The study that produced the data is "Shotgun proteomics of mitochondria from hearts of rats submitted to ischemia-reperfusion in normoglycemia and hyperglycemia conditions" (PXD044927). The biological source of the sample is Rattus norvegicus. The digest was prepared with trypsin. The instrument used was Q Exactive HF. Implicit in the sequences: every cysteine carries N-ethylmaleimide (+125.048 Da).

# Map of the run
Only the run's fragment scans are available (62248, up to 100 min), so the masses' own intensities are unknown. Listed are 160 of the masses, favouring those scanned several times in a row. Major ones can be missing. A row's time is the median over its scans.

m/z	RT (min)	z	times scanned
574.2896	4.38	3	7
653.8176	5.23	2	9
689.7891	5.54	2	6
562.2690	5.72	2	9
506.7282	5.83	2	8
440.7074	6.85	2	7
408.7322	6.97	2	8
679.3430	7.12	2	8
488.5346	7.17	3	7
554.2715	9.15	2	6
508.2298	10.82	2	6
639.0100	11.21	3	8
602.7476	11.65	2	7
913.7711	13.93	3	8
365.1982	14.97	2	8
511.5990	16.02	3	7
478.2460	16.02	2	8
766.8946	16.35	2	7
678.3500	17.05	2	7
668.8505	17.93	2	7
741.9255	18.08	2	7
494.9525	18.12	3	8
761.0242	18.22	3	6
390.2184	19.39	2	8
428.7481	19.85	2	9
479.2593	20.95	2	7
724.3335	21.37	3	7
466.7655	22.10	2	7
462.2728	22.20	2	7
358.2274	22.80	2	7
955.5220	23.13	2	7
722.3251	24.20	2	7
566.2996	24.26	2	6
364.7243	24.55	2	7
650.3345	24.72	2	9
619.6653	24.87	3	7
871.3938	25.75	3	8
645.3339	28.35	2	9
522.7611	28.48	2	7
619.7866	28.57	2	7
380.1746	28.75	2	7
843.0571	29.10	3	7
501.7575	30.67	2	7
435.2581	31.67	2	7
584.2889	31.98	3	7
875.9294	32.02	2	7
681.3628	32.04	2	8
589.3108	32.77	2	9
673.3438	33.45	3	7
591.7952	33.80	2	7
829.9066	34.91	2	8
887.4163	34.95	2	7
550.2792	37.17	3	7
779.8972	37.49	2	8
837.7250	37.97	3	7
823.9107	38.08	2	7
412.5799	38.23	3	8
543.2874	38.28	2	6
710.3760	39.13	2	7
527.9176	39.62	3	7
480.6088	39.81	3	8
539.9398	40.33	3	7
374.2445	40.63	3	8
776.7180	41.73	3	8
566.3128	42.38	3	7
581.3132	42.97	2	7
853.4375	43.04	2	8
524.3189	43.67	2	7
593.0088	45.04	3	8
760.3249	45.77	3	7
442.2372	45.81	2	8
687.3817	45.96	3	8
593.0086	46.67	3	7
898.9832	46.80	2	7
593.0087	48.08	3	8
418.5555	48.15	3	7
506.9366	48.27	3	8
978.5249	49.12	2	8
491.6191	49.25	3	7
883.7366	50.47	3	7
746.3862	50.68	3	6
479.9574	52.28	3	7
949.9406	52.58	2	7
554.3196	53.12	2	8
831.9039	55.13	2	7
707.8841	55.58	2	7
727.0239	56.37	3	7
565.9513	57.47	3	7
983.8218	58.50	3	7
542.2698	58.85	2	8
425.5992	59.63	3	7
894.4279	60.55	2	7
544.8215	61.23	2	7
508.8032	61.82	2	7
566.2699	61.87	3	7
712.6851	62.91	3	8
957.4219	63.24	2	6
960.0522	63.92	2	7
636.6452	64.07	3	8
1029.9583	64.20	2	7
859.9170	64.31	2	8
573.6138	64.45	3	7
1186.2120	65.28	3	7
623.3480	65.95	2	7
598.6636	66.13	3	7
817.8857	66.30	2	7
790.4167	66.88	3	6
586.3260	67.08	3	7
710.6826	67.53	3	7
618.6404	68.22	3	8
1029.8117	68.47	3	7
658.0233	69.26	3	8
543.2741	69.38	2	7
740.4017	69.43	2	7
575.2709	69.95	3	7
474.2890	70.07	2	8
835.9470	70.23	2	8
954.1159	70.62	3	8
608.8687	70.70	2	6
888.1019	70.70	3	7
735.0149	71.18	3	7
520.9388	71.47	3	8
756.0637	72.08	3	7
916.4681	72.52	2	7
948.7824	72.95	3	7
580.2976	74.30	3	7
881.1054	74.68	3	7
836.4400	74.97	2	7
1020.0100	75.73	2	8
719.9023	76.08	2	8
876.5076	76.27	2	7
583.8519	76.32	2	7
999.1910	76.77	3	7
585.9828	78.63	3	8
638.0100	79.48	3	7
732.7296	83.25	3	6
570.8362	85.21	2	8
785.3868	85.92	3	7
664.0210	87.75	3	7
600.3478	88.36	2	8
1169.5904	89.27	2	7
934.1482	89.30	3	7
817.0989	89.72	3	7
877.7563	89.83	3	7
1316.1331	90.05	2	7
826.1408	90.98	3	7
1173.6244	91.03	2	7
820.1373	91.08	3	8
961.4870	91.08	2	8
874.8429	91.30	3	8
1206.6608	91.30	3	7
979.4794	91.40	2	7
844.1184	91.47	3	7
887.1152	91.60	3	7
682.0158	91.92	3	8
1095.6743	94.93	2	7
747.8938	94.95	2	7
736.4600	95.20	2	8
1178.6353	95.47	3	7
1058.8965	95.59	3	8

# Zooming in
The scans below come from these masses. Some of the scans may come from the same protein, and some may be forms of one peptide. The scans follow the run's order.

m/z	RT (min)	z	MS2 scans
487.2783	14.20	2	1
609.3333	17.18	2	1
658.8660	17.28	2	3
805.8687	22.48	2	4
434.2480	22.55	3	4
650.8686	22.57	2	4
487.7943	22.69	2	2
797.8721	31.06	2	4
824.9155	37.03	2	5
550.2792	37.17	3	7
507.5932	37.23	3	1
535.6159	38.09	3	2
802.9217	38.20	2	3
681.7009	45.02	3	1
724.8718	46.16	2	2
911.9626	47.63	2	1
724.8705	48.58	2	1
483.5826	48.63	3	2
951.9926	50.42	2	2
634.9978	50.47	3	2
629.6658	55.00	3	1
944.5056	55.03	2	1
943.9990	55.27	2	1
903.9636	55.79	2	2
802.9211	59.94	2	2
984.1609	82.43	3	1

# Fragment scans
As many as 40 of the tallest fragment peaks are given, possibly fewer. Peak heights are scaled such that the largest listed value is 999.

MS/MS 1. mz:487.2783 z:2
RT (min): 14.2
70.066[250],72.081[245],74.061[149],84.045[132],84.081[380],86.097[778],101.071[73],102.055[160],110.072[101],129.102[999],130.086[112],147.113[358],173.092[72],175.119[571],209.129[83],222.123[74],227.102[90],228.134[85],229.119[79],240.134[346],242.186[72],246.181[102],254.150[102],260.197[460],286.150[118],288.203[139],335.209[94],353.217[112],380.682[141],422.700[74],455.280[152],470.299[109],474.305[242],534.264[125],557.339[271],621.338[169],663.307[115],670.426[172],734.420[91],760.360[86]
Putative peptide: [Gln->pyro-Glu]-QKIM[Oxidation]SVIR
Est. probability: 0.99
From: Sarcoplasmic/endoplasmic reticulum calcium ATPase 2 (Atp2a2, P11507)
Ion assignments:
m/z 175.119: y(1)+
m/z 288.203: y(2)+
m/z 474.305: y(4)+
m/z 621.338: y(5)+
m/z 734.420: y(6)+
m/z 240.134: b(2)+
m/z 353.217: b(3)+
m/z 557.339: y(5)-CH4SO+
m/z 670.426: y(6)-CH4SO+
m/z 222.123: b(2)-H2O+
m/z 335.209: b(3)-H2O+
m/z 84.045: a(1)+
m/z 455.280: precursor-CH4SO++
m/z 72.081: imm(V)
m/z 84.081: imm(K-NH3)
m/z 86.097: imm(L/I)
m/z 101.071: imm(Q)

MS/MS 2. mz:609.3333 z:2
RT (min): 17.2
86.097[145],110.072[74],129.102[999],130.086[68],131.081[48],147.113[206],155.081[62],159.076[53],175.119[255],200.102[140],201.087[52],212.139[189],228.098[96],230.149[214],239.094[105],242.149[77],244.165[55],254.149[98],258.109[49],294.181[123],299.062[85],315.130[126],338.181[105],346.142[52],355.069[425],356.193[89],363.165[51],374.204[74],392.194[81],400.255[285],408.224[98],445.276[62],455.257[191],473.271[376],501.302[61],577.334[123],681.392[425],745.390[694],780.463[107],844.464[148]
Putative peptide: GSTKVPM[Oxidation]TPGVK
Est. probability: 0.90
From: Sarcoplasmic/endoplasmic reticulum calcium ATPase 2 (Atp2a2, P11507)
Ion assignments:
m/z 147.113: y(1)+
m/z 400.255: y(4)+
m/z 501.302: y(5)+
m/z 745.390: y(7)+
m/z 844.464: y(8)+
m/z 374.204: b(4)+
m/z 473.271: b(5)+
m/z 129.102: y(1)-H2O+
m/z 130.086: y(1)-NH3+
m/z 681.392: y(7)-CH4SO+
m/z 780.463: y(8)-CH4SO+
m/z 228.098: b(3)-H2O+
m/z 356.193: b(4)-H2O+
m/z 455.257: b(5)-H2O+
m/z 445.276: a(5)+
m/z 577.334: precursor-CH4SO++
m/z 254.149: int PGV
m/z 346.142: int PM[Oxidation]T

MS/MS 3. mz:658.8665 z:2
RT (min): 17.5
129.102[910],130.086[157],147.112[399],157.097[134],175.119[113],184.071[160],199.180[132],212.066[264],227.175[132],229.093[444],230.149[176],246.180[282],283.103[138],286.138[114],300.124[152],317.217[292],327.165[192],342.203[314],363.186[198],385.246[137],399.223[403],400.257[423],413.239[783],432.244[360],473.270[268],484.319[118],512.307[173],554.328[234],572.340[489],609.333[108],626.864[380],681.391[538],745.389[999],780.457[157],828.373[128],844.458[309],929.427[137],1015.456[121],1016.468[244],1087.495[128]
Relative to scan 2, this peptide measures about 99.07 Da heavier. Recurring here: that scan's y(1)+, y(4)+, y(7)+ and y(8)+. Moved by the same mass: scan 2's b(4)+ to 473.270 (b(5)+ here), b(5)+ to 572.340 (b(6)+ here).
Putative peptide: VGSTKVPM[Oxidation]TPGVK
Est. probability: 0.99
From: Sarcoplasmic/endoplasmic reticulum calcium ATPase 2 (Atp2a2, P11507)
Ion assignments:
m/z 147.112: y(1)+
m/z 246.180: y(2)+
m/z 400.257: y(4)+
m/z 745.389: y(7)+
m/z 844.458: y(8)+
m/z 609.333: y(12)++
m/z 157.097: b(2)+
m/z 473.270: b(5)+
m/z 572.340: b(6)+
m/z 130.086: y(1)-NH3+
m/z 681.391: y(7)-CH4SO+
m/z 780.457: y(8)-CH4SO+
m/z 327.165: b(4)-H2O+
m/z 554.328: b(6)-H2O+
m/z 129.102: a(2)+
m/z 626.864: precursor-CH4SO++
m/z 230.149: int TK

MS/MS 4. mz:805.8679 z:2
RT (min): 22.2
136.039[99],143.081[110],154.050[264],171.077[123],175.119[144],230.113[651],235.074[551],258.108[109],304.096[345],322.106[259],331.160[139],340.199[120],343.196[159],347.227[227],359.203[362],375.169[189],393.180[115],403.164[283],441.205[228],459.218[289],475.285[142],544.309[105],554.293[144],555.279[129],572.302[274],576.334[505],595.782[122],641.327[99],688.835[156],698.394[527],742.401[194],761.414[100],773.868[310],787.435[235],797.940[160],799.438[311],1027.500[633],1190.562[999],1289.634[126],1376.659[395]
Putative peptide: SM[Oxidation]SVYCTPNKPSR
Est. probability: 0.99
From: Sarcoplasmic/endoplasmic reticulum calcium ATPase 2 (Atp2a2, P11507)
Ion assignments:
m/z 175.119: y(1)+
m/z 359.203: y(3)+
m/z 698.394: y(6)+
m/z 799.438: y(7)+
m/z 1027.500: y(8)+
m/z 1190.562: y(9)+
m/z 595.782: y(9)++
m/z 1289.634: y(10)+
m/z 1376.659: y(11)+
m/z 688.835: y(11)++
m/z 235.074: b(2)+
m/z 322.106: b(3)+
m/z 171.077: b(2)-CH4SO+
m/z 258.108: b(3)-CH4SO+
m/z 304.096: b(3)-H2O+
m/z 403.164: b(4)-H2O+
m/z 773.868: precursor-CH4SO++
m/z 340.199: int PNK

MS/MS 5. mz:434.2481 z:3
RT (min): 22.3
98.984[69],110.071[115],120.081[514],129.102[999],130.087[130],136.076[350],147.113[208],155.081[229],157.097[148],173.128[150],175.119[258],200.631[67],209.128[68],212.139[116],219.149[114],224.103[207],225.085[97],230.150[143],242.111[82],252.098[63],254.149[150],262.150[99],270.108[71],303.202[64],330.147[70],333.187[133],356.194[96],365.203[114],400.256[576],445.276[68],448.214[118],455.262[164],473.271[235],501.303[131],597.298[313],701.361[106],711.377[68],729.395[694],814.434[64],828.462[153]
Compared with scan 3, this peptide measures about 16.00 Da lighter. The peaks in common include that scan's b(2)+, b(5)+, y(1)+ and y(4)+. Moved by the same mass: scan 3's y(7)+ to 729.395, y(8)+ to 828.462.
Putative peptide: VGSTKVPMTPGVK
Est. probability: 0.99
From: Sarcoplasmic/endoplasmic reticulum calcium ATPase 2 (Atp2a2, P11507)
Ion assignments:
m/z 147.113: y(1)+
m/z 303.202: y(3)+
m/z 400.256: y(4)+
m/z 200.631: y(4)++
m/z 501.303: y(5)+
m/z 729.395: y(7)+
m/z 365.203: y(7)++
m/z 828.462: y(8)+
m/z 157.097: b(2)+
m/z 473.271: b(5)+
m/z 130.087: y(1)-NH3+
m/z 356.194: y(7)-H2O++
m/z 455.262: b(5)-H2O+
m/z 129.102: a(2)+
m/z 445.276: a(5)+
m/z 155.081: int PG
m/z 212.139: int TK-H2O
m/z 230.150: int TK
m/z 254.149: int PGV
m/z 330.147: int PMT

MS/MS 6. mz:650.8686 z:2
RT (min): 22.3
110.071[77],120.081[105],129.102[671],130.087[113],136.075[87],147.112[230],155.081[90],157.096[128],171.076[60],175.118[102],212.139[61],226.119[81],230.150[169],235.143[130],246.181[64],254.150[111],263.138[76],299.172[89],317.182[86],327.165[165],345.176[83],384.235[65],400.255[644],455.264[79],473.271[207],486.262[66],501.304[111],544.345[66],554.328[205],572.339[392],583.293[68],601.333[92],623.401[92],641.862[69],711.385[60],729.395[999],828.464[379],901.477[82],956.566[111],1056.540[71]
Same neutral mass as scan 5, at another charge and at about the same time. Shared peaks include scan 5's b(2)+, b(5)+, y(1)+, y(4)+, y(5)+, y(7)+ and y(8)+.
Putative peptide: VGSTKVPMTPGVK
Est. probability: 0.99
From: Sarcoplasmic/endoplasmic reticulum calcium ATPase 2 (Atp2a2, P11507)
Ion assignments:
m/z 147.112: y(1)+
m/z 246.181: y(2)+
m/z 400.255: y(4)+
m/z 501.304: y(5)+
m/z 729.395: y(7)+
m/z 828.464: y(8)+
m/z 956.566: y(9)+
m/z 601.333: y(12)++
m/z 157.096: b(2)+
m/z 345.176: b(4)+
m/z 473.271: b(5)+
m/z 572.339: b(6)+
m/z 901.477: b(9)+
m/z 130.087: y(1)-NH3+
m/z 711.385: y(7)-H2O+
m/z 226.119: b(3)-H2O+
m/z 327.165: b(4)-H2O+
m/z 455.264: b(5)-H2O+
m/z 554.328: b(6)-H2O+
m/z 129.102: a(2)+
m/z 317.182: a(4)+
m/z 544.345: a(6)+
m/z 641.862: precursor-H2O++
m/z 155.081: int PG
m/z 212.139: int TK-H2O
m/z 230.150: int TK
m/z 254.150: int PGV
m/z 583.293: int PMTPGV

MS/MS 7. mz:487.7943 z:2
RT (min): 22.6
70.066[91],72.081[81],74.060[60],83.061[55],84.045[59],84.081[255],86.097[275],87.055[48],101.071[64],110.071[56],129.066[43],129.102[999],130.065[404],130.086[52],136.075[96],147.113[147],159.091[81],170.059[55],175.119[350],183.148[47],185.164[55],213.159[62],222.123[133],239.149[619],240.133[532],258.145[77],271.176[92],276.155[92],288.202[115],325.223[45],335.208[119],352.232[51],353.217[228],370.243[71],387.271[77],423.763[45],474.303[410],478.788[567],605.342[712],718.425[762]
Against scan 1, the neutral mass is about 1.03 Da heavier. Shared peaks include scan 1's y(1)+, y(2)+ and y(4)+.
Putative peptide: QKIMSVIR
Est. probability: 0.99
From: Sarcoplasmic/endoplasmic reticulum calcium ATPase 2 (Atp2a2, P11507)
Ion assignments:
m/z 175.119: y(1)+
m/z 288.202: y(2)+
m/z 387.271: y(3)+
m/z 474.303: y(4)+
m/z 605.342: y(5)+
m/z 718.425: y(6)+
m/z 423.763: y(7)++
m/z 370.243: b(3)+
m/z 271.176: y(2)-NH3+
m/z 239.149: b(2)-H2O+
m/z 240.133: b(2)-NH3+
m/z 352.232: b(3)-H2O+
m/z 353.217: b(3)-NH3+
m/z 101.071: a(1)+
m/z 478.788: precursor-H2O++
m/z 185.164: int VI-CO
m/z 213.159: int VI
m/z 72.081: imm(V)
m/z 84.045: imm(Q-NH3)
m/z 84.081: imm(K-NH3)
m/z 86.097: imm(L/I)

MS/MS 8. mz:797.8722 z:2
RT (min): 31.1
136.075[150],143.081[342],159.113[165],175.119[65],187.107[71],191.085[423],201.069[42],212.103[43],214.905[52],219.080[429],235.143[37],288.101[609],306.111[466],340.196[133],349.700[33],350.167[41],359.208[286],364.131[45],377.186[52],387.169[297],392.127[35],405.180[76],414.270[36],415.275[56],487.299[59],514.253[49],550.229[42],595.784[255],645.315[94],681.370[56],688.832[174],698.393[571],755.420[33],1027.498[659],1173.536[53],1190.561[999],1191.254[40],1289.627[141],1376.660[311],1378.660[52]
Against scan 4, this peptide measures about 15.99 Da lighter. Recurring here: scan 4's y(1)+, y(6)+, y(8)+, y(9)+, y(9)++, y(10)+, y(11)+ and y(11)++. Shifted by that mass: scan 4's b(2)+ to 219.080, b(3)+ to 306.111.
Putative peptide: SMSVYCTPNKPSR
Est. probability: 0.99
From: Sarcoplasmic/endoplasmic reticulum calcium ATPase 2 (Atp2a2, P11507)
Ion assignments:
m/z 175.119: y(1)+
m/z 487.299: y(4)+
m/z 698.393: y(6)+
m/z 349.700: y(6)++
m/z 1027.498: y(8)+
m/z 514.253: y(8)++
m/z 1190.561: y(9)+
m/z 595.784: y(9)++
m/z 1289.627: y(10)+
m/z 645.315: y(10)++
m/z 1376.660: y(11)+
m/z 688.832: y(11)++
m/z 219.080: b(2)+
m/z 306.111: b(3)+
m/z 405.180: b(4)+
m/z 681.370: y(6)-NH3+
m/z 1173.536: y(9)-NH3+
m/z 201.069: b(2)-H2O+
m/z 288.101: b(3)-H2O+
m/z 387.169: b(4)-H2O+
m/z 550.229: b(5)-H2O+
m/z 191.085: a(2)+
m/z 377.186: a(4)+
m/z 159.113: int SV-CO
m/z 187.107: int SV
m/z 212.103: int PN
m/z 340.196: int PNK
m/z 364.131: int YC-CO
m/z 392.127: int YC
m/z 136.075: imm(Y)

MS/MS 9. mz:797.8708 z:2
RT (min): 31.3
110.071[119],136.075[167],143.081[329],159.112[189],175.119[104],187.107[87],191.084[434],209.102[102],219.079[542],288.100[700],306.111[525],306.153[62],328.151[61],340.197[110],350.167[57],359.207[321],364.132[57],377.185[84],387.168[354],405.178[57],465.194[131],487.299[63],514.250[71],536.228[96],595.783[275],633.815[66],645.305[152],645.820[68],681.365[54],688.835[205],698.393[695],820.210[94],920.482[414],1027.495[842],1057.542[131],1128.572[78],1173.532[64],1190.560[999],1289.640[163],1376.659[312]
The same precursor as scan 8 and at about the same time. Shared peaks include scan 8's y(4)+, y(6)+, y(8)+, y(8)++, y(9)+, y(9)++, y(11)+ and y(11)++.
Putative peptide: SMSVYCTPNKPSR
Est. probability: 0.99
From: Sarcoplasmic/endoplasmic reticulum calcium ATPase 2 (Atp2a2, P11507)
Ion assignments:
m/z 175.119: y(1)+
m/z 359.207: y(3)+
m/z 487.299: y(4)+
m/z 698.393: y(6)+
m/z 1027.495: y(8)+
m/z 514.250: y(8)++
m/z 1190.560: y(9)+
m/z 595.783: y(9)++
m/z 1376.659: y(11)+
m/z 688.835: y(11)++
m/z 219.079: b(2)+
m/z 306.111: b(3)+
m/z 405.178: b(4)+
m/z 681.365: y(6)-NH3+
m/z 1173.532: y(9)-NH3+
m/z 288.100: b(3)-H2O+
m/z 387.168: b(4)-H2O+
m/z 191.084: a(2)+
m/z 377.185: a(4)+
m/z 159.112: int SV-CO
m/z 187.107: int SV
m/z 340.197: int PNK
m/z 136.075: imm(Y)
Probable co-eluting peptide: VCHAHPTLSEAFR (2+, m/z 796.89): b(3)+ 465.194, b(4)+ 536.228, y(8)+ 920.482, y(9)+ 1057.542, y(10)+ 1128.572

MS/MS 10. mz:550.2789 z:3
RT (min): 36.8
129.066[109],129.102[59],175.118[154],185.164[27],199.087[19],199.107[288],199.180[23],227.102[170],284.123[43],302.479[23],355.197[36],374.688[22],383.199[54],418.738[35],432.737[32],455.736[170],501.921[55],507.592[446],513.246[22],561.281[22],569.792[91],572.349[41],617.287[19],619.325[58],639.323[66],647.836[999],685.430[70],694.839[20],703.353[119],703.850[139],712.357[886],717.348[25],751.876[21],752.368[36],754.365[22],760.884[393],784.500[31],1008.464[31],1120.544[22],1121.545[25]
Putative peptide: GAPEGVIDRCTHIR
Est. probability: 0.99
From: Sarcoplasmic/endoplasmic reticulum calcium ATPase 2 (Atp2a2, P11507)
Ion assignments:
m/z 175.118: y(1)+
m/z 754.365: y(5)+
m/z 455.736: y(6)++
m/z 513.246: y(7)++
m/z 569.792: y(8)++
m/z 619.325: y(9)++
m/z 647.836: y(10)++
m/z 712.357: y(11)++
m/z 760.884: y(12)++
m/z 507.592: y(12)+++
m/z 129.066: b(2)+
m/z 1008.464: y(7)-NH3+
m/z 1121.545: y(8)-NH3+
m/z 561.281: y(8)-NH3++
m/z 639.323: y(10)-NH3++
m/z 703.353: y(11)-H2O++
m/z 703.850: y(11)-NH3++
m/z 751.876: y(12)-H2O++
m/z 752.368: y(12)-NH3++
m/z 199.107: int PE-CO
m/z 227.102: int PE
m/z 284.123: int PEG

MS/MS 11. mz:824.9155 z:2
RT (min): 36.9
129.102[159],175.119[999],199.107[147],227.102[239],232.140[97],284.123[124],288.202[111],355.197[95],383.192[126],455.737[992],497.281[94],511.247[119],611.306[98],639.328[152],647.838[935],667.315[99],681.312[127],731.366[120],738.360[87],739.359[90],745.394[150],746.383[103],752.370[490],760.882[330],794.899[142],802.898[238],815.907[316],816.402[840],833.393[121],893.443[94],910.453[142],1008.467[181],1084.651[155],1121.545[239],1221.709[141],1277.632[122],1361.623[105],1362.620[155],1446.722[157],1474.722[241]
Same neutral mass as scan 10, at another charge and at about the same time. The peaks in common include that scan's y(1)+, y(10)++ and y(12)++.
Putative peptide: GAPEGVIDRCTHIR
Est. probability: 0.90
From: Sarcoplasmic/endoplasmic reticulum calcium ATPase 2 (Atp2a2, P11507)
Ion assignments:
m/z 175.119: y(1)+
m/z 288.202: y(2)+
m/z 910.453: y(6)+
m/z 647.838: y(10)++
m/z 760.882: y(12)++
m/z 511.247: b(6)+
m/z 739.359: b(8)+
m/z 1361.623: b(12)+
m/z 681.312: b(12)++
m/z 1474.722: b(13)+
m/z 893.443: y(6)-NH3+
m/z 1008.467: y(7)-NH3+
m/z 1121.545: y(8)-NH3+
m/z 1277.632: y(10)-NH3+
m/z 639.328: y(10)-NH3++
m/z 752.370: y(12)-NH3++
m/z 815.907: precursor-H2O++
m/z 816.402: precursor-NH3++
m/z 199.107: int PE-CO
m/z 227.102: int PE
m/z 284.123: int PEG
m/z 383.192: int PEGV
m/z 611.306: int PEGVID
m/z 1362.620: b(12)+ isotope

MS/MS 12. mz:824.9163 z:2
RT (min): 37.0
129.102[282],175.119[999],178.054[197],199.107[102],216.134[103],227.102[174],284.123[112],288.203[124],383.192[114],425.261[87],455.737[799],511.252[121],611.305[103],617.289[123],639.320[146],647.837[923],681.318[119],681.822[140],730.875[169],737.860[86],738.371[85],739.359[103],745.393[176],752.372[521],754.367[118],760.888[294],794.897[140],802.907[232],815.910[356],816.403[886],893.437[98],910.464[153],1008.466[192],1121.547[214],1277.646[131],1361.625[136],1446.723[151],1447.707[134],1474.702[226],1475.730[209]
The same precursor as scan 11 and at about the same time. The peaks in common include that scan's b(12)+, b(12)++, b(13)+, y(1)+, y(2)+, y(6)+, y(10)++ and y(12)++.
Putative peptide: GAPEGVIDRCTHIR
Est. probability: 0.99
From: Sarcoplasmic/endoplasmic reticulum calcium ATPase 2 (Atp2a2, P11507)
Ion assignments:
m/z 175.119: y(1)+
m/z 288.203: y(2)+
m/z 425.261: y(3)+
m/z 754.367: y(5)+
m/z 910.464: y(6)+
m/z 647.837: y(10)++
m/z 760.888: y(12)++
m/z 511.252: b(6)+
m/z 739.359: b(8)+
m/z 1361.625: b(12)+
m/z 681.318: b(12)++
m/z 1474.702: b(13)+
m/z 737.860: b(13)++
m/z 893.437: y(6)-NH3+
m/z 1008.466: y(7)-NH3+
m/z 1121.547: y(8)-NH3+
m/z 1277.646: y(10)-NH3+
m/z 639.320: y(10)-NH3++
m/z 752.372: y(12)-NH3++
m/z 1446.723: a(13)+
m/z 815.910: precursor-H2O++
m/z 816.403: precursor-NH3++
m/z 199.107: int PE-CO
m/z 227.102: int PE
m/z 284.123: int PEG
m/z 383.192: int PEGV
m/z 611.305: int PEGVID
m/z 681.822: b(12)++ isotope

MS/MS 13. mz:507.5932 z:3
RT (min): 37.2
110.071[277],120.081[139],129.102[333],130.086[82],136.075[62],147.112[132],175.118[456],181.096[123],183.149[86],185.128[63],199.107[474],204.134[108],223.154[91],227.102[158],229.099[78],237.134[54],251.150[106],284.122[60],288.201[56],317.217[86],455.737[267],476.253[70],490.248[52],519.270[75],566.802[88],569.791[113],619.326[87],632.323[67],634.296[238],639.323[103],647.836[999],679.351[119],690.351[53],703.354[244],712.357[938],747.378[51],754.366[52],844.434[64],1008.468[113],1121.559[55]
Relative to scan 10, this peptide measures about 128.06 Da lighter. The peaks in common include that scan's y(1)+, y(5)+, y(6)++, y(8)++, y(9)++, y(10)++ and y(11)++.
Putative peptide: PEGVIDRCTHIR
Est. probability: 0.99
From: Sarcoplasmic/endoplasmic reticulum calcium ATPase 2 (Atp2a2, P11507)
Ion assignments:
m/z 175.118: y(1)+
m/z 288.201: y(2)+
m/z 754.366: y(5)+
m/z 455.737: y(6)++
m/z 569.791: y(8)++
m/z 619.326: y(9)++
m/z 647.836: y(10)++
m/z 712.357: y(11)++
m/z 227.102: b(2)+
m/z 284.122: b(3)+
m/z 1008.468: y(7)-NH3+
m/z 1121.559: y(8)-NH3+
m/z 639.323: y(10)-NH3++
m/z 703.354: y(11)-H2O++
m/z 199.107: a(2)+
m/z 223.154: int HI-CO
m/z 251.150: int HI
m/z 110.071: imm(H)

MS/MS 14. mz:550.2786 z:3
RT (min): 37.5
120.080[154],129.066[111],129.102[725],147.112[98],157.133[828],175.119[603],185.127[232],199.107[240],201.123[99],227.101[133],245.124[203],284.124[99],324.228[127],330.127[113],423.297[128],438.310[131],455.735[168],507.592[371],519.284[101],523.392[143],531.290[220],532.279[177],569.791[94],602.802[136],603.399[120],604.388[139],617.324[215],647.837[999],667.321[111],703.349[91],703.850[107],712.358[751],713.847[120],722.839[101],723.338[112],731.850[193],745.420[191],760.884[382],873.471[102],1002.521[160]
Same precursor as scan 10. Shared peaks include that scan's b(2)+, y(1)+, y(6)++, y(8)++, y(10)++, y(11)++, y(12)++ and y(12)+++.
Putative peptide: GAPEGVIDRCTHIR
Est. probability: 0.90
From: Sarcoplasmic/endoplasmic reticulum calcium ATPase 2 (Atp2a2, P11507)
Ion assignments:
m/z 175.119: y(1)+
m/z 455.735: y(6)++
m/z 569.791: y(8)++
m/z 647.837: y(10)++
m/z 712.358: y(11)++
m/z 760.884: y(12)++
m/z 507.592: y(12)+++
m/z 129.066: b(2)+
m/z 703.349: y(11)-H2O++
m/z 703.850: y(11)-NH3++
m/z 284.124: int PEG

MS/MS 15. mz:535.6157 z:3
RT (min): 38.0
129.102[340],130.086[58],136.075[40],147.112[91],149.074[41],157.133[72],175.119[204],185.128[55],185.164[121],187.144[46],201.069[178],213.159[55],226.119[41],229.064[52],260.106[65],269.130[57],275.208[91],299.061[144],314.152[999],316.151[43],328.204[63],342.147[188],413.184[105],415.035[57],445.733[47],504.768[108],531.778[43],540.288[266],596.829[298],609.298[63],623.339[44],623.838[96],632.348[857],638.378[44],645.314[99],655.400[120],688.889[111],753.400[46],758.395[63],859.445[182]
Putative peptide: CLALATHDNPLRR
Est. probability: 0.99
From: Sarcoplasmic/endoplasmic reticulum calcium ATPase 2 (Atp2a2, P11507)
Ion assignments:
m/z 175.119: y(1)+
m/z 655.400: y(5)+
m/z 328.204: y(5)++
m/z 504.768: y(8)++
m/z 540.288: y(9)++
m/z 596.829: y(10)++
m/z 632.348: y(11)++
m/z 688.889: y(12)++
m/z 342.147: b(2)+
m/z 413.184: b(3)+
m/z 753.400: y(6)-NH3+
m/z 445.733: y(7)-NH3++
m/z 531.778: y(9)-NH3++
m/z 623.339: y(11)-H2O++
m/z 623.838: y(11)-NH3++
m/z 201.069: a(1)+
m/z 314.152: a(2)+
m/z 157.133: int LA-CO
m/z 185.128: int LA

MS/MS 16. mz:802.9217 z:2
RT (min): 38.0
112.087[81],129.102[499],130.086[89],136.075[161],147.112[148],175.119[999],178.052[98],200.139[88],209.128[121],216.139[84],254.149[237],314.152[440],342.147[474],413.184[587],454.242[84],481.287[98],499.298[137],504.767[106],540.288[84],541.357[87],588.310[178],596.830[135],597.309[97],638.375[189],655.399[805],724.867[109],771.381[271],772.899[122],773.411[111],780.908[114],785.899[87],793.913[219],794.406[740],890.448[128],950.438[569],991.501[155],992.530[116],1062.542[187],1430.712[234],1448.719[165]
The same neutral mass as scan 15, at another charge and at about the same time. Recurring here: that scan's b(2)+, b(3)+, y(1)+, y(5)+, y(8)++, y(9)++ and y(10)++.
Putative peptide: CLALATHDNPLRR
Est. probability: 0.99
From: Sarcoplasmic/endoplasmic reticulum calcium ATPase 2 (Atp2a2, P11507)
Ion assignments:
m/z 175.119: y(1)+
m/z 541.357: y(4)+
m/z 655.399: y(5)+
m/z 454.242: y(7)++
m/z 504.767: y(8)++
m/z 540.288: y(9)++
m/z 596.830: y(10)++
m/z 342.147: b(2)+
m/z 413.184: b(3)+
m/z 597.309: b(5)+
m/z 950.438: b(8)+
m/z 1430.712: b(12)+
m/z 638.375: y(5)-NH3+
m/z 991.501: y(8)-NH3+
m/z 1062.542: y(9)-NH3+
m/z 588.310: y(10)-NH3++
m/z 314.152: a(2)+
m/z 793.913: precursor-H2O++
m/z 794.406: precursor-NH3++
m/z 481.287: int NPLR
m/z 112.087: imm(R-NH3)

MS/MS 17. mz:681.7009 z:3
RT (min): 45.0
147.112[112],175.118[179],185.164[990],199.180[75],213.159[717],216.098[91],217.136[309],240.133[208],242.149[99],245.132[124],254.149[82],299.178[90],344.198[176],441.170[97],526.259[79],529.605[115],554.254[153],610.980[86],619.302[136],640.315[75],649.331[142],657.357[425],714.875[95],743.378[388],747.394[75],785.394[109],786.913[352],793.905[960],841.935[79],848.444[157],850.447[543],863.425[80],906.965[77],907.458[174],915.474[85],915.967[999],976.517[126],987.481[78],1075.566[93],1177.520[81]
Putative peptide: VIMITGDNKGTAVAICRR
Est. probability: 0.90
From: Sarcoplasmic/endoplasmic reticulum calcium ATPase 2 (Atp2a2, P11507)
Ion assignments:
m/z 175.118: y(1)+
m/z 657.357: y(11)++
m/z 714.875: y(12)++
m/z 743.378: y(13)++
m/z 793.905: y(14)++
m/z 850.447: y(15)++
m/z 915.967: y(16)++
m/z 610.980: y(16)+++
m/z 213.159: b(2)+
m/z 344.198: b(3)+
m/z 785.394: y(14)-NH3++
m/z 841.935: y(15)-NH3++
m/z 906.965: y(16)-H2O++
m/z 907.458: y(16)-NH3++
m/z 185.164: a(2)+
m/z 217.136: int IM-CO
m/z 242.149: int AVA
m/z 245.132: int IM

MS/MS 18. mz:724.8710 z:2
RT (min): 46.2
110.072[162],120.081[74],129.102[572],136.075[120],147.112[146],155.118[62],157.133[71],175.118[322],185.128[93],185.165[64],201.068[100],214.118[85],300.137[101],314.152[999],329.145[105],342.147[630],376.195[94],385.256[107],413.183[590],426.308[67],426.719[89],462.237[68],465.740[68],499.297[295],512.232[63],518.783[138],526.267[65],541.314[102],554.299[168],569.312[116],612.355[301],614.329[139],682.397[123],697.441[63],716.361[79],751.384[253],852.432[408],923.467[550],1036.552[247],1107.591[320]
Compared with scan 15, this peptide measures about 156.10 Da lighter. The peaks in common include that scan's b(2)+, b(3)+ and y(1)+. Moved by the same mass, divided by the ion's charge: that scan's y(5)+ to 499.297 (y(4)+ here), y(8)++ to 426.719 (y(7)++ here), y(9)++ to 462.237 (y(8)++ here), y(10)++ to 518.783 (y(9)++ here), y(11)++ to 554.299 (y(10)++ here).
Putative peptide: CLALATHDNPLR
Est. probability: 0.99
From: Sarcoplasmic/endoplasmic reticulum calcium ATPase 2 (Atp2a2, P11507)
Ion assignments:
m/z 175.118: y(1)+
m/z 385.256: y(3)+
m/z 499.297: y(4)+
m/z 614.329: y(5)+
m/z 751.384: y(6)+
m/z 376.195: y(6)++
m/z 852.432: y(7)+
m/z 426.719: y(7)++
m/z 923.467: y(8)+
m/z 462.237: y(8)++
m/z 1036.552: y(9)+
m/z 518.783: y(9)++
m/z 1107.591: y(10)+
m/z 554.299: y(10)++
m/z 342.147: b(2)+
m/z 413.183: b(3)+
m/z 526.267: b(4)+
m/z 201.068: a(1)+
m/z 314.152: a(2)+
m/z 716.361: precursor-NH3++
m/z 157.133: int LA-CO
m/z 185.128: int LA
m/z 110.072: imm(H)

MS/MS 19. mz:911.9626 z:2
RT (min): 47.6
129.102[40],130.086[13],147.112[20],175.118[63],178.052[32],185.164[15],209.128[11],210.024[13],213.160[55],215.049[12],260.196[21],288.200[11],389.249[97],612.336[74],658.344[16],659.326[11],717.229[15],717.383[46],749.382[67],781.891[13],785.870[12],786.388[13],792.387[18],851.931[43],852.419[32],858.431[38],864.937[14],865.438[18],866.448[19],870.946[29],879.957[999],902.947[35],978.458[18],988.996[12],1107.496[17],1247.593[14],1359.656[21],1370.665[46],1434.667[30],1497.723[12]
Putative peptide: IM[Oxidation]SVIREWGSGSDTLR
Est. probability: 0.90
From: Sarcoplasmic/endoplasmic reticulum calcium ATPase 2 (Atp2a2, P11507)
Ion assignments:
m/z 175.118: y(1)+
m/z 288.200: y(2)+
m/z 389.249: y(3)+
m/z 792.387: y(8)+
m/z 978.458: y(9)+
m/z 1107.496: y(10)+
m/z 781.891: y(14)++
m/z 1434.667: b(13)+
m/z 1359.656: y(12)-NH3+
m/z 1370.665: b(13)-CH4SO+
m/z 879.957: precursor-CH4SO++
m/z 902.947: precursor-H2O++

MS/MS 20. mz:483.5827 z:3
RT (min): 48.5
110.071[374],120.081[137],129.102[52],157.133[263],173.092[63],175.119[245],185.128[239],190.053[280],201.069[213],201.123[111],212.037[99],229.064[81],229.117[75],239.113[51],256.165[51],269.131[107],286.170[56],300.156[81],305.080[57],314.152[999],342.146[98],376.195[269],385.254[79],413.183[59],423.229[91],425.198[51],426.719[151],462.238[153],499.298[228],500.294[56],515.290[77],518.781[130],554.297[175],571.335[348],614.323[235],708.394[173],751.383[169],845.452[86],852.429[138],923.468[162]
Same neutral mass as scan 18, in a different charge state, but 2 min later. The peaks in common include scan 18's y(6)+, y(6)++, y(7)+, y(7)++, y(8)+, y(8)++, y(9)++ and y(10)++.
Putative peptide: CLALATHDNPLR
Est. probability: 0.99
From: Sarcoplasmic/endoplasmic reticulum calcium ATPase 2 (Atp2a2, P11507)
Ion assignments:
m/z 175.119: y(1)+
m/z 385.254: y(3)+
m/z 499.298: y(4)+
m/z 614.323: y(5)+
m/z 751.383: y(6)+
m/z 376.195: y(6)++
m/z 852.429: y(7)+
m/z 426.719: y(7)++
m/z 923.468: y(8)+
m/z 462.238: y(8)++
m/z 518.781: y(9)++
m/z 554.297: y(10)++
m/z 342.146: b(2)+
m/z 413.183: b(3)+
m/z 201.069: a(1)+
m/z 314.152: a(2)+
m/z 157.133: int LA-CO
m/z 173.092: int AT
m/z 185.128: int LA
m/z 239.113: int TH
m/z 256.165: int ALA
m/z 110.071: imm(H)

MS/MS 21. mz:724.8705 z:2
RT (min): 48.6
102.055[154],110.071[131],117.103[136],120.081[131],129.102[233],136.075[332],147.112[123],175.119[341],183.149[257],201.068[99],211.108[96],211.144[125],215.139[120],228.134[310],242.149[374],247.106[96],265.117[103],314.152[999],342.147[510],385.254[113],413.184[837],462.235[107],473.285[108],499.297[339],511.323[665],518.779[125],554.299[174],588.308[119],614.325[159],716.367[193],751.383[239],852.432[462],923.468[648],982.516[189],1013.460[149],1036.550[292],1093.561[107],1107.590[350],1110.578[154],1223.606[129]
The same neutral mass as scan 20, at another charge and at about the same time. Shared peaks include scan 20's y(4)+, y(5)+, y(6)+, y(7)+, y(8)+, y(8)++, y(9)++ and y(10)++.
Putative peptide: CLALATHDNPLR
Est. probability: 0.99
From: Sarcoplasmic/endoplasmic reticulum calcium ATPase 2 (Atp2a2, P11507)
Ion assignments:
m/z 175.119: y(1)+
m/z 385.254: y(3)+
m/z 499.297: y(4)+
m/z 614.325: y(5)+
m/z 751.383: y(6)+
m/z 852.432: y(7)+
m/z 923.468: y(8)+
m/z 462.235: y(8)++
m/z 1036.550: y(9)+
m/z 518.779: y(9)++
m/z 1107.590: y(10)+
m/z 554.299: y(10)++
m/z 342.147: b(2)+
m/z 413.184: b(3)+
m/z 201.068: a(1)+
m/z 314.152: a(2)+
m/z 183.149: int PL-CO
m/z 211.144: int PL
m/z 110.071: imm(H)

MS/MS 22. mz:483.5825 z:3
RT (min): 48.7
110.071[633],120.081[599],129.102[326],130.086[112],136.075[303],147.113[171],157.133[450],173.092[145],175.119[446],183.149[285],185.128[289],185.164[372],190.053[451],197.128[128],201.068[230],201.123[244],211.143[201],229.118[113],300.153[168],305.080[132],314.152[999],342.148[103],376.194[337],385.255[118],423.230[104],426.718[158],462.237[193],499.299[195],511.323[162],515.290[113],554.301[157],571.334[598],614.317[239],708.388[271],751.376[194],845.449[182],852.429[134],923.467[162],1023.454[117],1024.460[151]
The same precursor as scan 20 and at about the same time. Shared peaks include that scan's y(5)+, y(6)+, y(6)++, y(7)+, y(7)++, y(8)+, y(8)++ and y(10)++.
Putative peptide: CLALATHDNPLR
Est. probability: 0.99
From: Sarcoplasmic/endoplasmic reticulum calcium ATPase 2 (Atp2a2, P11507)
Ion assignments:
m/z 175.119: y(1)+
m/z 385.255: y(3)+
m/z 499.299: y(4)+
m/z 614.317: y(5)+
m/z 751.376: y(6)+
m/z 376.194: y(6)++
m/z 852.429: y(7)+
m/z 426.718: y(7)++
m/z 923.467: y(8)+
m/z 462.237: y(8)++
m/z 554.301: y(10)++
m/z 342.148: b(2)+
m/z 201.068: a(1)+
m/z 314.152: a(2)+
m/z 157.133: int LA-CO
m/z 173.092: int AT
m/z 183.149: int PL-CO
m/z 185.128: int LA
m/z 211.143: int PL
m/z 110.071: imm(H)

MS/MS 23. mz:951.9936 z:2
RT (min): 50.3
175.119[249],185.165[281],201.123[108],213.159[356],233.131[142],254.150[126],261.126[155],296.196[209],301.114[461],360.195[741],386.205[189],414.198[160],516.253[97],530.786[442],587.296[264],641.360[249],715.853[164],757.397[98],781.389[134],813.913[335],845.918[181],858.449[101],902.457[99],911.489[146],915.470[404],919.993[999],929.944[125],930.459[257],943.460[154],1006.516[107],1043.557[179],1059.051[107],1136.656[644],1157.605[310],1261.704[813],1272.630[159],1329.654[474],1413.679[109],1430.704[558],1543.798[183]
Against scan 17, the neutral mass is about 140.11 Da lighter. Shared peaks include that scan's b(2)+ and y(1)+. Moved by the same mass, divided by the ion's charge: scan 17's y(16)++ to 845.918 (y(15)++ here).
Putative peptide: VIM[Oxidation]ITGDNKGTAVAICR
Est. probability: 0.99
From: Sarcoplasmic/endoplasmic reticulum calcium ATPase 2 (Atp2a2, P11507)
Ion assignments:
m/z 175.119: y(1)+
m/z 516.253: y(3)+
m/z 587.296: y(4)+
m/z 757.397: y(6)+
m/z 858.449: y(7)+
m/z 915.470: y(8)+
m/z 1043.557: y(9)+
m/z 1157.605: y(10)+
m/z 1272.630: y(11)+
m/z 1329.654: y(12)+
m/z 1430.704: y(13)+
m/z 715.853: y(13)++
m/z 1543.798: y(14)+
m/z 845.918: y(15)++
m/z 902.457: y(16)++
m/z 213.159: b(2)+
m/z 360.195: b(3)+
m/z 1413.679: y(13)-NH3+
m/z 813.913: y(15)-CH4SO++
m/z 296.196: b(3)-CH4SO+
m/z 185.165: a(2)+
m/z 919.993: precursor-CH4SO++
m/z 233.131: int IM[Oxidation]-CO
m/z 261.126: int IM[Oxidation]

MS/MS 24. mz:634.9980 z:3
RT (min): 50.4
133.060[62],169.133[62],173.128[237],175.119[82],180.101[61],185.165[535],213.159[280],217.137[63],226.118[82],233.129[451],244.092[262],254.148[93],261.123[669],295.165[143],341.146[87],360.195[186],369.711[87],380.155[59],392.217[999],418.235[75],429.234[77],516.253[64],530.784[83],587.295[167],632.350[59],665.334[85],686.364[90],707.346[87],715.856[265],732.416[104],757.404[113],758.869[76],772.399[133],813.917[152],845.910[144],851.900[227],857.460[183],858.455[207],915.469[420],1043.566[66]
The same neutral mass as scan 23, at another charge and at about the same time. Shared peaks include that scan's y(3)+, y(4)+, y(6)+, y(7)+, y(8)+, y(9)+, y(13)++ and y(15)++.
Putative peptide: VIM[Oxidation]ITGDNKGTAVAICR
Est. probability: 0.99
From: Sarcoplasmic/endoplasmic reticulum calcium ATPase 2 (Atp2a2, P11507)
Ion assignments:
m/z 175.119: y(1)+
m/z 516.253: y(3)+
m/z 587.295: y(4)+
m/z 686.364: y(5)+
m/z 757.404: y(6)+
m/z 858.455: y(7)+
m/z 915.469: y(8)+
m/z 1043.566: y(9)+
m/z 665.334: y(12)++
m/z 715.856: y(13)++
m/z 772.399: y(14)++
m/z 845.910: y(15)++
m/z 213.159: b(2)+
m/z 360.195: b(3)+
m/z 707.346: y(13)-NH3++
m/z 813.917: y(15)-CH4SO++
m/z 185.165: a(2)+

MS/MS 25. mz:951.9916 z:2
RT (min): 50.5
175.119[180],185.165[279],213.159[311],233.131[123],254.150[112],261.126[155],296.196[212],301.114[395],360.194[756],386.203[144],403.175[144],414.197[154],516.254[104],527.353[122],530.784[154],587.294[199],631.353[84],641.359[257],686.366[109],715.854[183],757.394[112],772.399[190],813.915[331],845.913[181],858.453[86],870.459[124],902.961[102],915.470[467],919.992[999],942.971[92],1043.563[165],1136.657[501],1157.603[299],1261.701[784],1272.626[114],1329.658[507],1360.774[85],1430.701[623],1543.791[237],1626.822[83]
Same neutral mass as scan 24, in a different charge state and at about the same time. The peaks in common include that scan's y(5)+, y(6)+, y(7)+, y(8)+, y(9)+, y(13)++, y(14)++ and y(15)++.
Putative peptide: VIM[Oxidation]ITGDNKGTAVAICR
Est. probability: 0.99
From: Sarcoplasmic/endoplasmic reticulum calcium ATPase 2 (Atp2a2, P11507)
Ion assignments:
m/z 175.119: y(1)+
m/z 403.175: y(2)+
m/z 516.254: y(3)+
m/z 587.294: y(4)+
m/z 686.366: y(5)+
m/z 757.394: y(6)+
m/z 858.453: y(7)+
m/z 915.470: y(8)+
m/z 1043.563: y(9)+
m/z 1157.603: y(10)+
m/z 1272.626: y(11)+
m/z 1329.658: y(12)+
m/z 1430.701: y(13)+
m/z 715.854: y(13)++
m/z 1543.791: y(14)+
m/z 772.399: y(14)++
m/z 845.913: y(15)++
m/z 213.159: b(2)+
m/z 360.194: b(3)+
m/z 631.353: b(6)+
m/z 1626.822: y(15)-CH4SO+
m/z 813.915: y(15)-CH4SO++
m/z 296.196: b(3)-CH4SO+
m/z 185.165: a(2)+
m/z 919.992: precursor-CH4SO++
m/z 942.971: precursor-H2O++
m/z 233.131: int IM[Oxidation]-CO
m/z 261.126: int IM[Oxidation]

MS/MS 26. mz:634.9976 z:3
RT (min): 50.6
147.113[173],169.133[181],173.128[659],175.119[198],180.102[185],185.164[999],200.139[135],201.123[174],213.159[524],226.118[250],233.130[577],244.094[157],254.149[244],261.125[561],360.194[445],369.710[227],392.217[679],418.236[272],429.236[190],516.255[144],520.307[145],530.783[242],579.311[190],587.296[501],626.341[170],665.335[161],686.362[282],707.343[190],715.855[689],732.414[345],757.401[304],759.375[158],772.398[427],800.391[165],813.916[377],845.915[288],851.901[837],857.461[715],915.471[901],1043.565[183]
Same precursor as scan 24 and at about the same time. Shared peaks include scan 24's y(5)+, y(6)+, y(8)+, y(9)+, y(12)++, y(13)++, y(14)++ and y(15)++.
Putative peptide: VIM[Oxidation]ITGDNKGTAVAICR
Est. probability: 0.99
From: Sarcoplasmic/endoplasmic reticulum calcium ATPase 2 (Atp2a2, P11507)
Ion assignments:
m/z 175.119: y(1)+
m/z 516.255: y(3)+
m/z 587.296: y(4)+
m/z 686.362: y(5)+
m/z 757.401: y(6)+
m/z 915.471: y(8)+
m/z 1043.565: y(9)+
m/z 579.311: y(10)++
m/z 665.335: y(12)++
m/z 715.855: y(13)++
m/z 772.398: y(14)++
m/z 845.915: y(15)++
m/z 213.159: b(2)+
m/z 360.194: b(3)+
m/z 707.343: y(13)-NH3++
m/z 813.916: y(15)-CH4SO++
m/z 185.164: a(2)+
m/z 233.130: int IM[Oxidation]-CO
m/z 261.125: int IM[Oxidation]

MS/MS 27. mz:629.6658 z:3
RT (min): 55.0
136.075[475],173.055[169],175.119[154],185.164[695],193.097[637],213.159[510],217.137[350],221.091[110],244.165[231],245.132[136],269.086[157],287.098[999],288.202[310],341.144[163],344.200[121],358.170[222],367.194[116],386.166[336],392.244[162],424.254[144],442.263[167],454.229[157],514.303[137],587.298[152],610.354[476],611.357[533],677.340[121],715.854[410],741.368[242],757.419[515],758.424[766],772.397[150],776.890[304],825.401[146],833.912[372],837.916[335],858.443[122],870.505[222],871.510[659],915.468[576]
Relative to scan 25, this peptide measures about 15.99 Da lighter. The peaks in common include that scan's b(2)+, y(1)+, y(4)+, y(7)+, y(8)+, y(13)++ and y(14)++. Shifted by that mass, divided by the ion's charge: scan 25's b(3)+ to 344.200, y(15)++ to 837.916.
Putative peptide: VIMITGDNKGTAVAICR
Est. probability: 0.90
From: Sarcoplasmic/endoplasmic reticulum calcium ATPase 2 (Atp2a2, P11507)
Ion assignments:
m/z 175.119: y(1)+
m/z 587.298: y(4)+
m/z 858.443: y(7)+
m/z 915.468: y(8)+
m/z 715.854: y(13)++
m/z 772.397: y(14)++
m/z 837.916: y(15)++
m/z 213.159: b(2)+
m/z 344.200: b(3)+
m/z 185.164: a(2)+
m/z 358.170: int DNK
Probable co-eluting peptide: DGNVIFPAPTPK (2+, m/z 628.34): b(2)+ 173.055, y(2)+ 244.165, b(3)+ 287.098, b(4)+ 386.166, y(4)+ 442.263, y(6)+ 610.354, y(7)+ 757.419, y(8)+ 870.505

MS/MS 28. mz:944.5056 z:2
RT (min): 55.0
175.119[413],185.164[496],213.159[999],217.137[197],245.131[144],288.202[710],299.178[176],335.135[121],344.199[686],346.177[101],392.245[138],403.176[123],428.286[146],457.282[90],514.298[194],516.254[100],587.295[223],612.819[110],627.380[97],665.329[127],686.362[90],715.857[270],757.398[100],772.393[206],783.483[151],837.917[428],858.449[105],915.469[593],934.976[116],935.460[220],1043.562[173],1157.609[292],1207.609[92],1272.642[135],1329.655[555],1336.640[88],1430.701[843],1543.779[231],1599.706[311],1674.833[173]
Putative peptide: VIMITGDNKGTAVAICR isolated at M+1
Est. probability: 0.90
From: Sarcoplasmic/endoplasmic reticulum calcium ATPase 2 (Atp2a2, P11507)
Ion assignments:
m/z 175.119: y(1)+
m/z 403.176: y(2)+
m/z 516.254: y(3)+
m/z 587.295: y(4)+
m/z 686.362: y(5)+
m/z 757.398: y(6)+
m/z 858.449: y(7)+
m/z 915.469: y(8)+
m/z 1043.562: y(9)+
m/z 1157.609: y(10)+
m/z 1272.642: y(11)+
m/z 1329.655: y(12)+
m/z 665.329: y(12)++
m/z 1430.701: y(13)+
m/z 715.857: y(13)++
m/z 1543.779: y(14)+
m/z 772.393: y(14)++
m/z 1674.833: y(15)+
m/z 837.917: y(15)++
m/z 213.159: b(2)+
m/z 344.199: b(3)+
m/z 457.282: b(4)+
m/z 185.164: a(2)+
m/z 934.976: precursor-H2O++
m/z 217.137: int IM-CO
m/z 245.131: int IM
m/z 346.177: int MIT

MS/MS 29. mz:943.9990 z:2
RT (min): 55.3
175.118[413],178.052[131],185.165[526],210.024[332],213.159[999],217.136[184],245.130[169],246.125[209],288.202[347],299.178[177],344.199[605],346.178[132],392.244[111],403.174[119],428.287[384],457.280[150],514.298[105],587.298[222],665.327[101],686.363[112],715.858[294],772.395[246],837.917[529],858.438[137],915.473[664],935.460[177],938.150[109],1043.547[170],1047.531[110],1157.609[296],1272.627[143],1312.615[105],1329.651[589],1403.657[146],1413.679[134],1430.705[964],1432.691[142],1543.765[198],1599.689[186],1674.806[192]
The same neutral mass as scan 27, at another charge and at about the same time. Recurring here: that scan's b(3)+, y(1)+, y(4)+, y(7)+, y(8)+, y(13)++, y(14)++ and y(15)++.
Putative peptide: VIMITGDNKGTAVAICR
Est. probability: 0.99
From: Sarcoplasmic/endoplasmic reticulum calcium ATPase 2 (Atp2a2, P11507)
Ion assignments:
m/z 175.118: y(1)+
m/z 403.174: y(2)+
m/z 587.298: y(4)+
m/z 686.363: y(5)+
m/z 858.438: y(7)+
m/z 915.473: y(8)+
m/z 1043.547: y(9)+
m/z 1157.609: y(10)+
m/z 1272.627: y(11)+
m/z 1329.651: y(12)+
m/z 665.327: y(12)++
m/z 1430.705: y(13)+
m/z 715.858: y(13)++
m/z 1543.765: y(14)+
m/z 772.395: y(14)++
m/z 1674.806: y(15)+
m/z 837.917: y(15)++
m/z 213.159: b(2)+
m/z 344.199: b(3)+
m/z 457.280: b(4)+
m/z 1312.615: y(12)-NH3+
m/z 1413.679: y(13)-NH3+
m/z 185.165: a(2)+
m/z 217.136: int IM-CO
m/z 245.130: int IM
m/z 346.178: int MIT

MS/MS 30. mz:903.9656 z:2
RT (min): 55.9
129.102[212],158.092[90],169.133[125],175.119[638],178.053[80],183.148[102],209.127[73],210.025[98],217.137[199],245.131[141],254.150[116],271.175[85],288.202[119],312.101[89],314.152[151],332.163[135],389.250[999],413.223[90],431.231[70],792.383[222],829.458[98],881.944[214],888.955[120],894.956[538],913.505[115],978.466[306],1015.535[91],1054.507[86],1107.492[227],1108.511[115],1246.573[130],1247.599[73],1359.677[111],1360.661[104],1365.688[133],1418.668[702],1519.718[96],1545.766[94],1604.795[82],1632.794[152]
Compared with scan 19, the neutral mass is about 15.99 Da lighter. The peaks in common include scan 19's y(1)+, y(2)+, y(3)+, y(8)+ and y(9)+. Shifted by that mass: scan 19's b(13)+ to 1418.668.
Putative peptide: IMSVIREWGSGSDTLR
Est. probability: 0.99
From: Sarcoplasmic/endoplasmic reticulum calcium ATPase 2 (Atp2a2, P11507)
Ion assignments:
m/z 175.119: y(1)+
m/z 288.202: y(2)+
m/z 389.250: y(3)+
m/z 792.383: y(8)+
m/z 978.466: y(9)+
m/z 245.131: b(2)+
m/z 332.163: b(3)+
m/z 431.231: b(4)+
m/z 829.458: b(7)+
m/z 1015.535: b(8)+
m/z 1418.668: b(13)+
m/z 1519.718: b(14)+
m/z 1632.794: b(15)+
m/z 158.092: y(1)-NH3+
m/z 271.175: y(2)-NH3+
m/z 1246.573: y(11)-NH3+
m/z 1545.766: y(14)-NH3+
m/z 314.152: b(3)-H2O+
m/z 413.223: b(4)-H2O+
m/z 217.137: a(2)+
m/z 894.956: precursor-H2O++

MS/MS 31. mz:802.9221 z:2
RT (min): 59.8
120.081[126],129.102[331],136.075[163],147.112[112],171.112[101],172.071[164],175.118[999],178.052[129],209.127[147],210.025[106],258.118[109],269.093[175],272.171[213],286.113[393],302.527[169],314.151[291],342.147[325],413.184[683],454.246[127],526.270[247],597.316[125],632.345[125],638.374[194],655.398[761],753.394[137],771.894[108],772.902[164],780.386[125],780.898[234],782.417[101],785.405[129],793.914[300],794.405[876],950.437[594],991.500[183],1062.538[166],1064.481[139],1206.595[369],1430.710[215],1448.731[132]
Same precursor as scan 16, but 22 min later. The peaks in common include scan 16's b(2)+, b(3)+, b(8)+, b(12)+, y(1)+, y(5)+ and y(7)++.
Putative peptide: CLALATHDNPLRR
Est. probability: 0.99
From: Sarcoplasmic/endoplasmic reticulum calcium ATPase 2 (Atp2a2, P11507)
Ion assignments:
m/z 175.118: y(1)+
m/z 655.398: y(5)+
m/z 454.246: y(7)++
m/z 632.345: y(11)++
m/z 342.147: b(2)+
m/z 413.184: b(3)+
m/z 526.270: b(4)+
m/z 950.437: b(8)+
m/z 1064.481: b(9)+
m/z 1430.710: b(12)+
m/z 638.374: y(5)-NH3+
m/z 753.394: y(6)-NH3+
m/z 991.500: y(8)-NH3+
m/z 1062.538: y(9)-NH3+
m/z 314.151: a(2)+
m/z 793.914: precursor-H2O++
m/z 794.405: precursor-NH3++

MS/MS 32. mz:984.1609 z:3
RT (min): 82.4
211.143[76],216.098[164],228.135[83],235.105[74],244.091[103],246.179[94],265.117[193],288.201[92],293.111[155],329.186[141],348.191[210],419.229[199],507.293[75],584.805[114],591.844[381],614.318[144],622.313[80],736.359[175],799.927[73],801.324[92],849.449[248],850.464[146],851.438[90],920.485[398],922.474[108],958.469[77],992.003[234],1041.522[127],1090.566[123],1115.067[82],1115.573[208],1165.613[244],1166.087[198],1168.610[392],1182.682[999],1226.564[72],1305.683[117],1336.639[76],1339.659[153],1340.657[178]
Putative peptide: YETNLTFVGCVGMLDPPRIEVASSVK
Est. probability: 0.90
From: Sarcoplasmic/endoplasmic reticulum calcium ATPase 2 (Atp2a2, P11507)
Ion assignments:
m/z 246.179: y(2)+
m/z 1182.682: y(11)+
m/z 591.844: y(11)++
m/z 799.927: y(15)++
m/z 849.449: y(16)++
m/z 992.003: y(18)++
m/z 1041.522: y(19)++
m/z 1115.067: y(20)++
m/z 1165.613: y(21)++
m/z 293.111: b(2)+
m/z 265.117: a(2)+
m/z 348.191: int TFV
m/z 1115.573: y(20)++ isotope

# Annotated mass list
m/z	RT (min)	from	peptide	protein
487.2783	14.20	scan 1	[Gln->pyro-Glu]-QKIM[Oxidation]SVIR	Atp2a2
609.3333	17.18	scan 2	GSTKVPM[Oxidation]TPGVK	Atp2a2
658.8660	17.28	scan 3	VGSTKVPM[Oxidation]TPGVK	Atp2a2
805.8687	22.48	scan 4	SM[Oxidation]SVYCTPNKPSR	Atp2a2
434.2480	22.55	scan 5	VGSTKVPMTPGVK	Atp2a2
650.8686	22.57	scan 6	VGSTKVPMTPGVK	Atp2a2
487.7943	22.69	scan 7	QKIMSVIR	Atp2a2
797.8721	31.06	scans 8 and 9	SMSVYCTPNKPSR	Atp2a2
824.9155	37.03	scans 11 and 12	GAPEGVIDRCTHIR	Atp2a2
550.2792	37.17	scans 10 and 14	GAPEGVIDRCTHIR	Atp2a2
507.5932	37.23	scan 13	PEGVIDRCTHIR	Atp2a2
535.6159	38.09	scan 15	CLALATHDNPLRR	Atp2a2
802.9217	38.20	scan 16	CLALATHDNPLRR	Atp2a2
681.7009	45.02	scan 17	VIMITGDNKGTAVAICRR	Atp2a2
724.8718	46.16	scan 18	CLALATHDNPLR	Atp2a2
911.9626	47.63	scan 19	IM[Oxidation]SVIREWGSGSDTLR	Atp2a2
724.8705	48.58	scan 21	CLALATHDNPLR	Atp2a2
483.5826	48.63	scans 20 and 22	CLALATHDNPLR	Atp2a2
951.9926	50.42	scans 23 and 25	VIM[Oxidation]ITGDNKGTAVAICR	Atp2a2
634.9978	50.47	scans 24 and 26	VIM[Oxidation]ITGDNKGTAVAICR	Atp2a2
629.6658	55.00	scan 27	VIMITGDNKGTAVAICR	Atp2a2
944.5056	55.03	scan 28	VIMITGDNKGTAVAICR isolated at M+1	Atp2a2
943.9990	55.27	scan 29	VIMITGDNKGTAVAICR	Atp2a2
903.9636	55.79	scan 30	IMSVIREWGSGSDTLR	Atp2a2
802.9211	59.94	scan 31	CLALATHDNPLRR	Atp2a2
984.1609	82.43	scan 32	YETNLTFVGCVGMLDPPRIEVASSVK	Atp2a2

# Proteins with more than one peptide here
- Scans 1, 2, 3, 4, 5, 6, 7, 8, 9, 10, 11, 12, 13, 14, 15, 16, 17, 18, 19, 20, 21, 22, 23, 24, 25, 26, 27, 28, 29, 30, 31 and 32: 12 peptides of Sarcoplasmic/endoplasmic reticulum calcium ATPase 2 (Atp2a2, P11507). These scans cover residues 493-505, 515-572, 586-611 and 620-637 of its 1043 residues.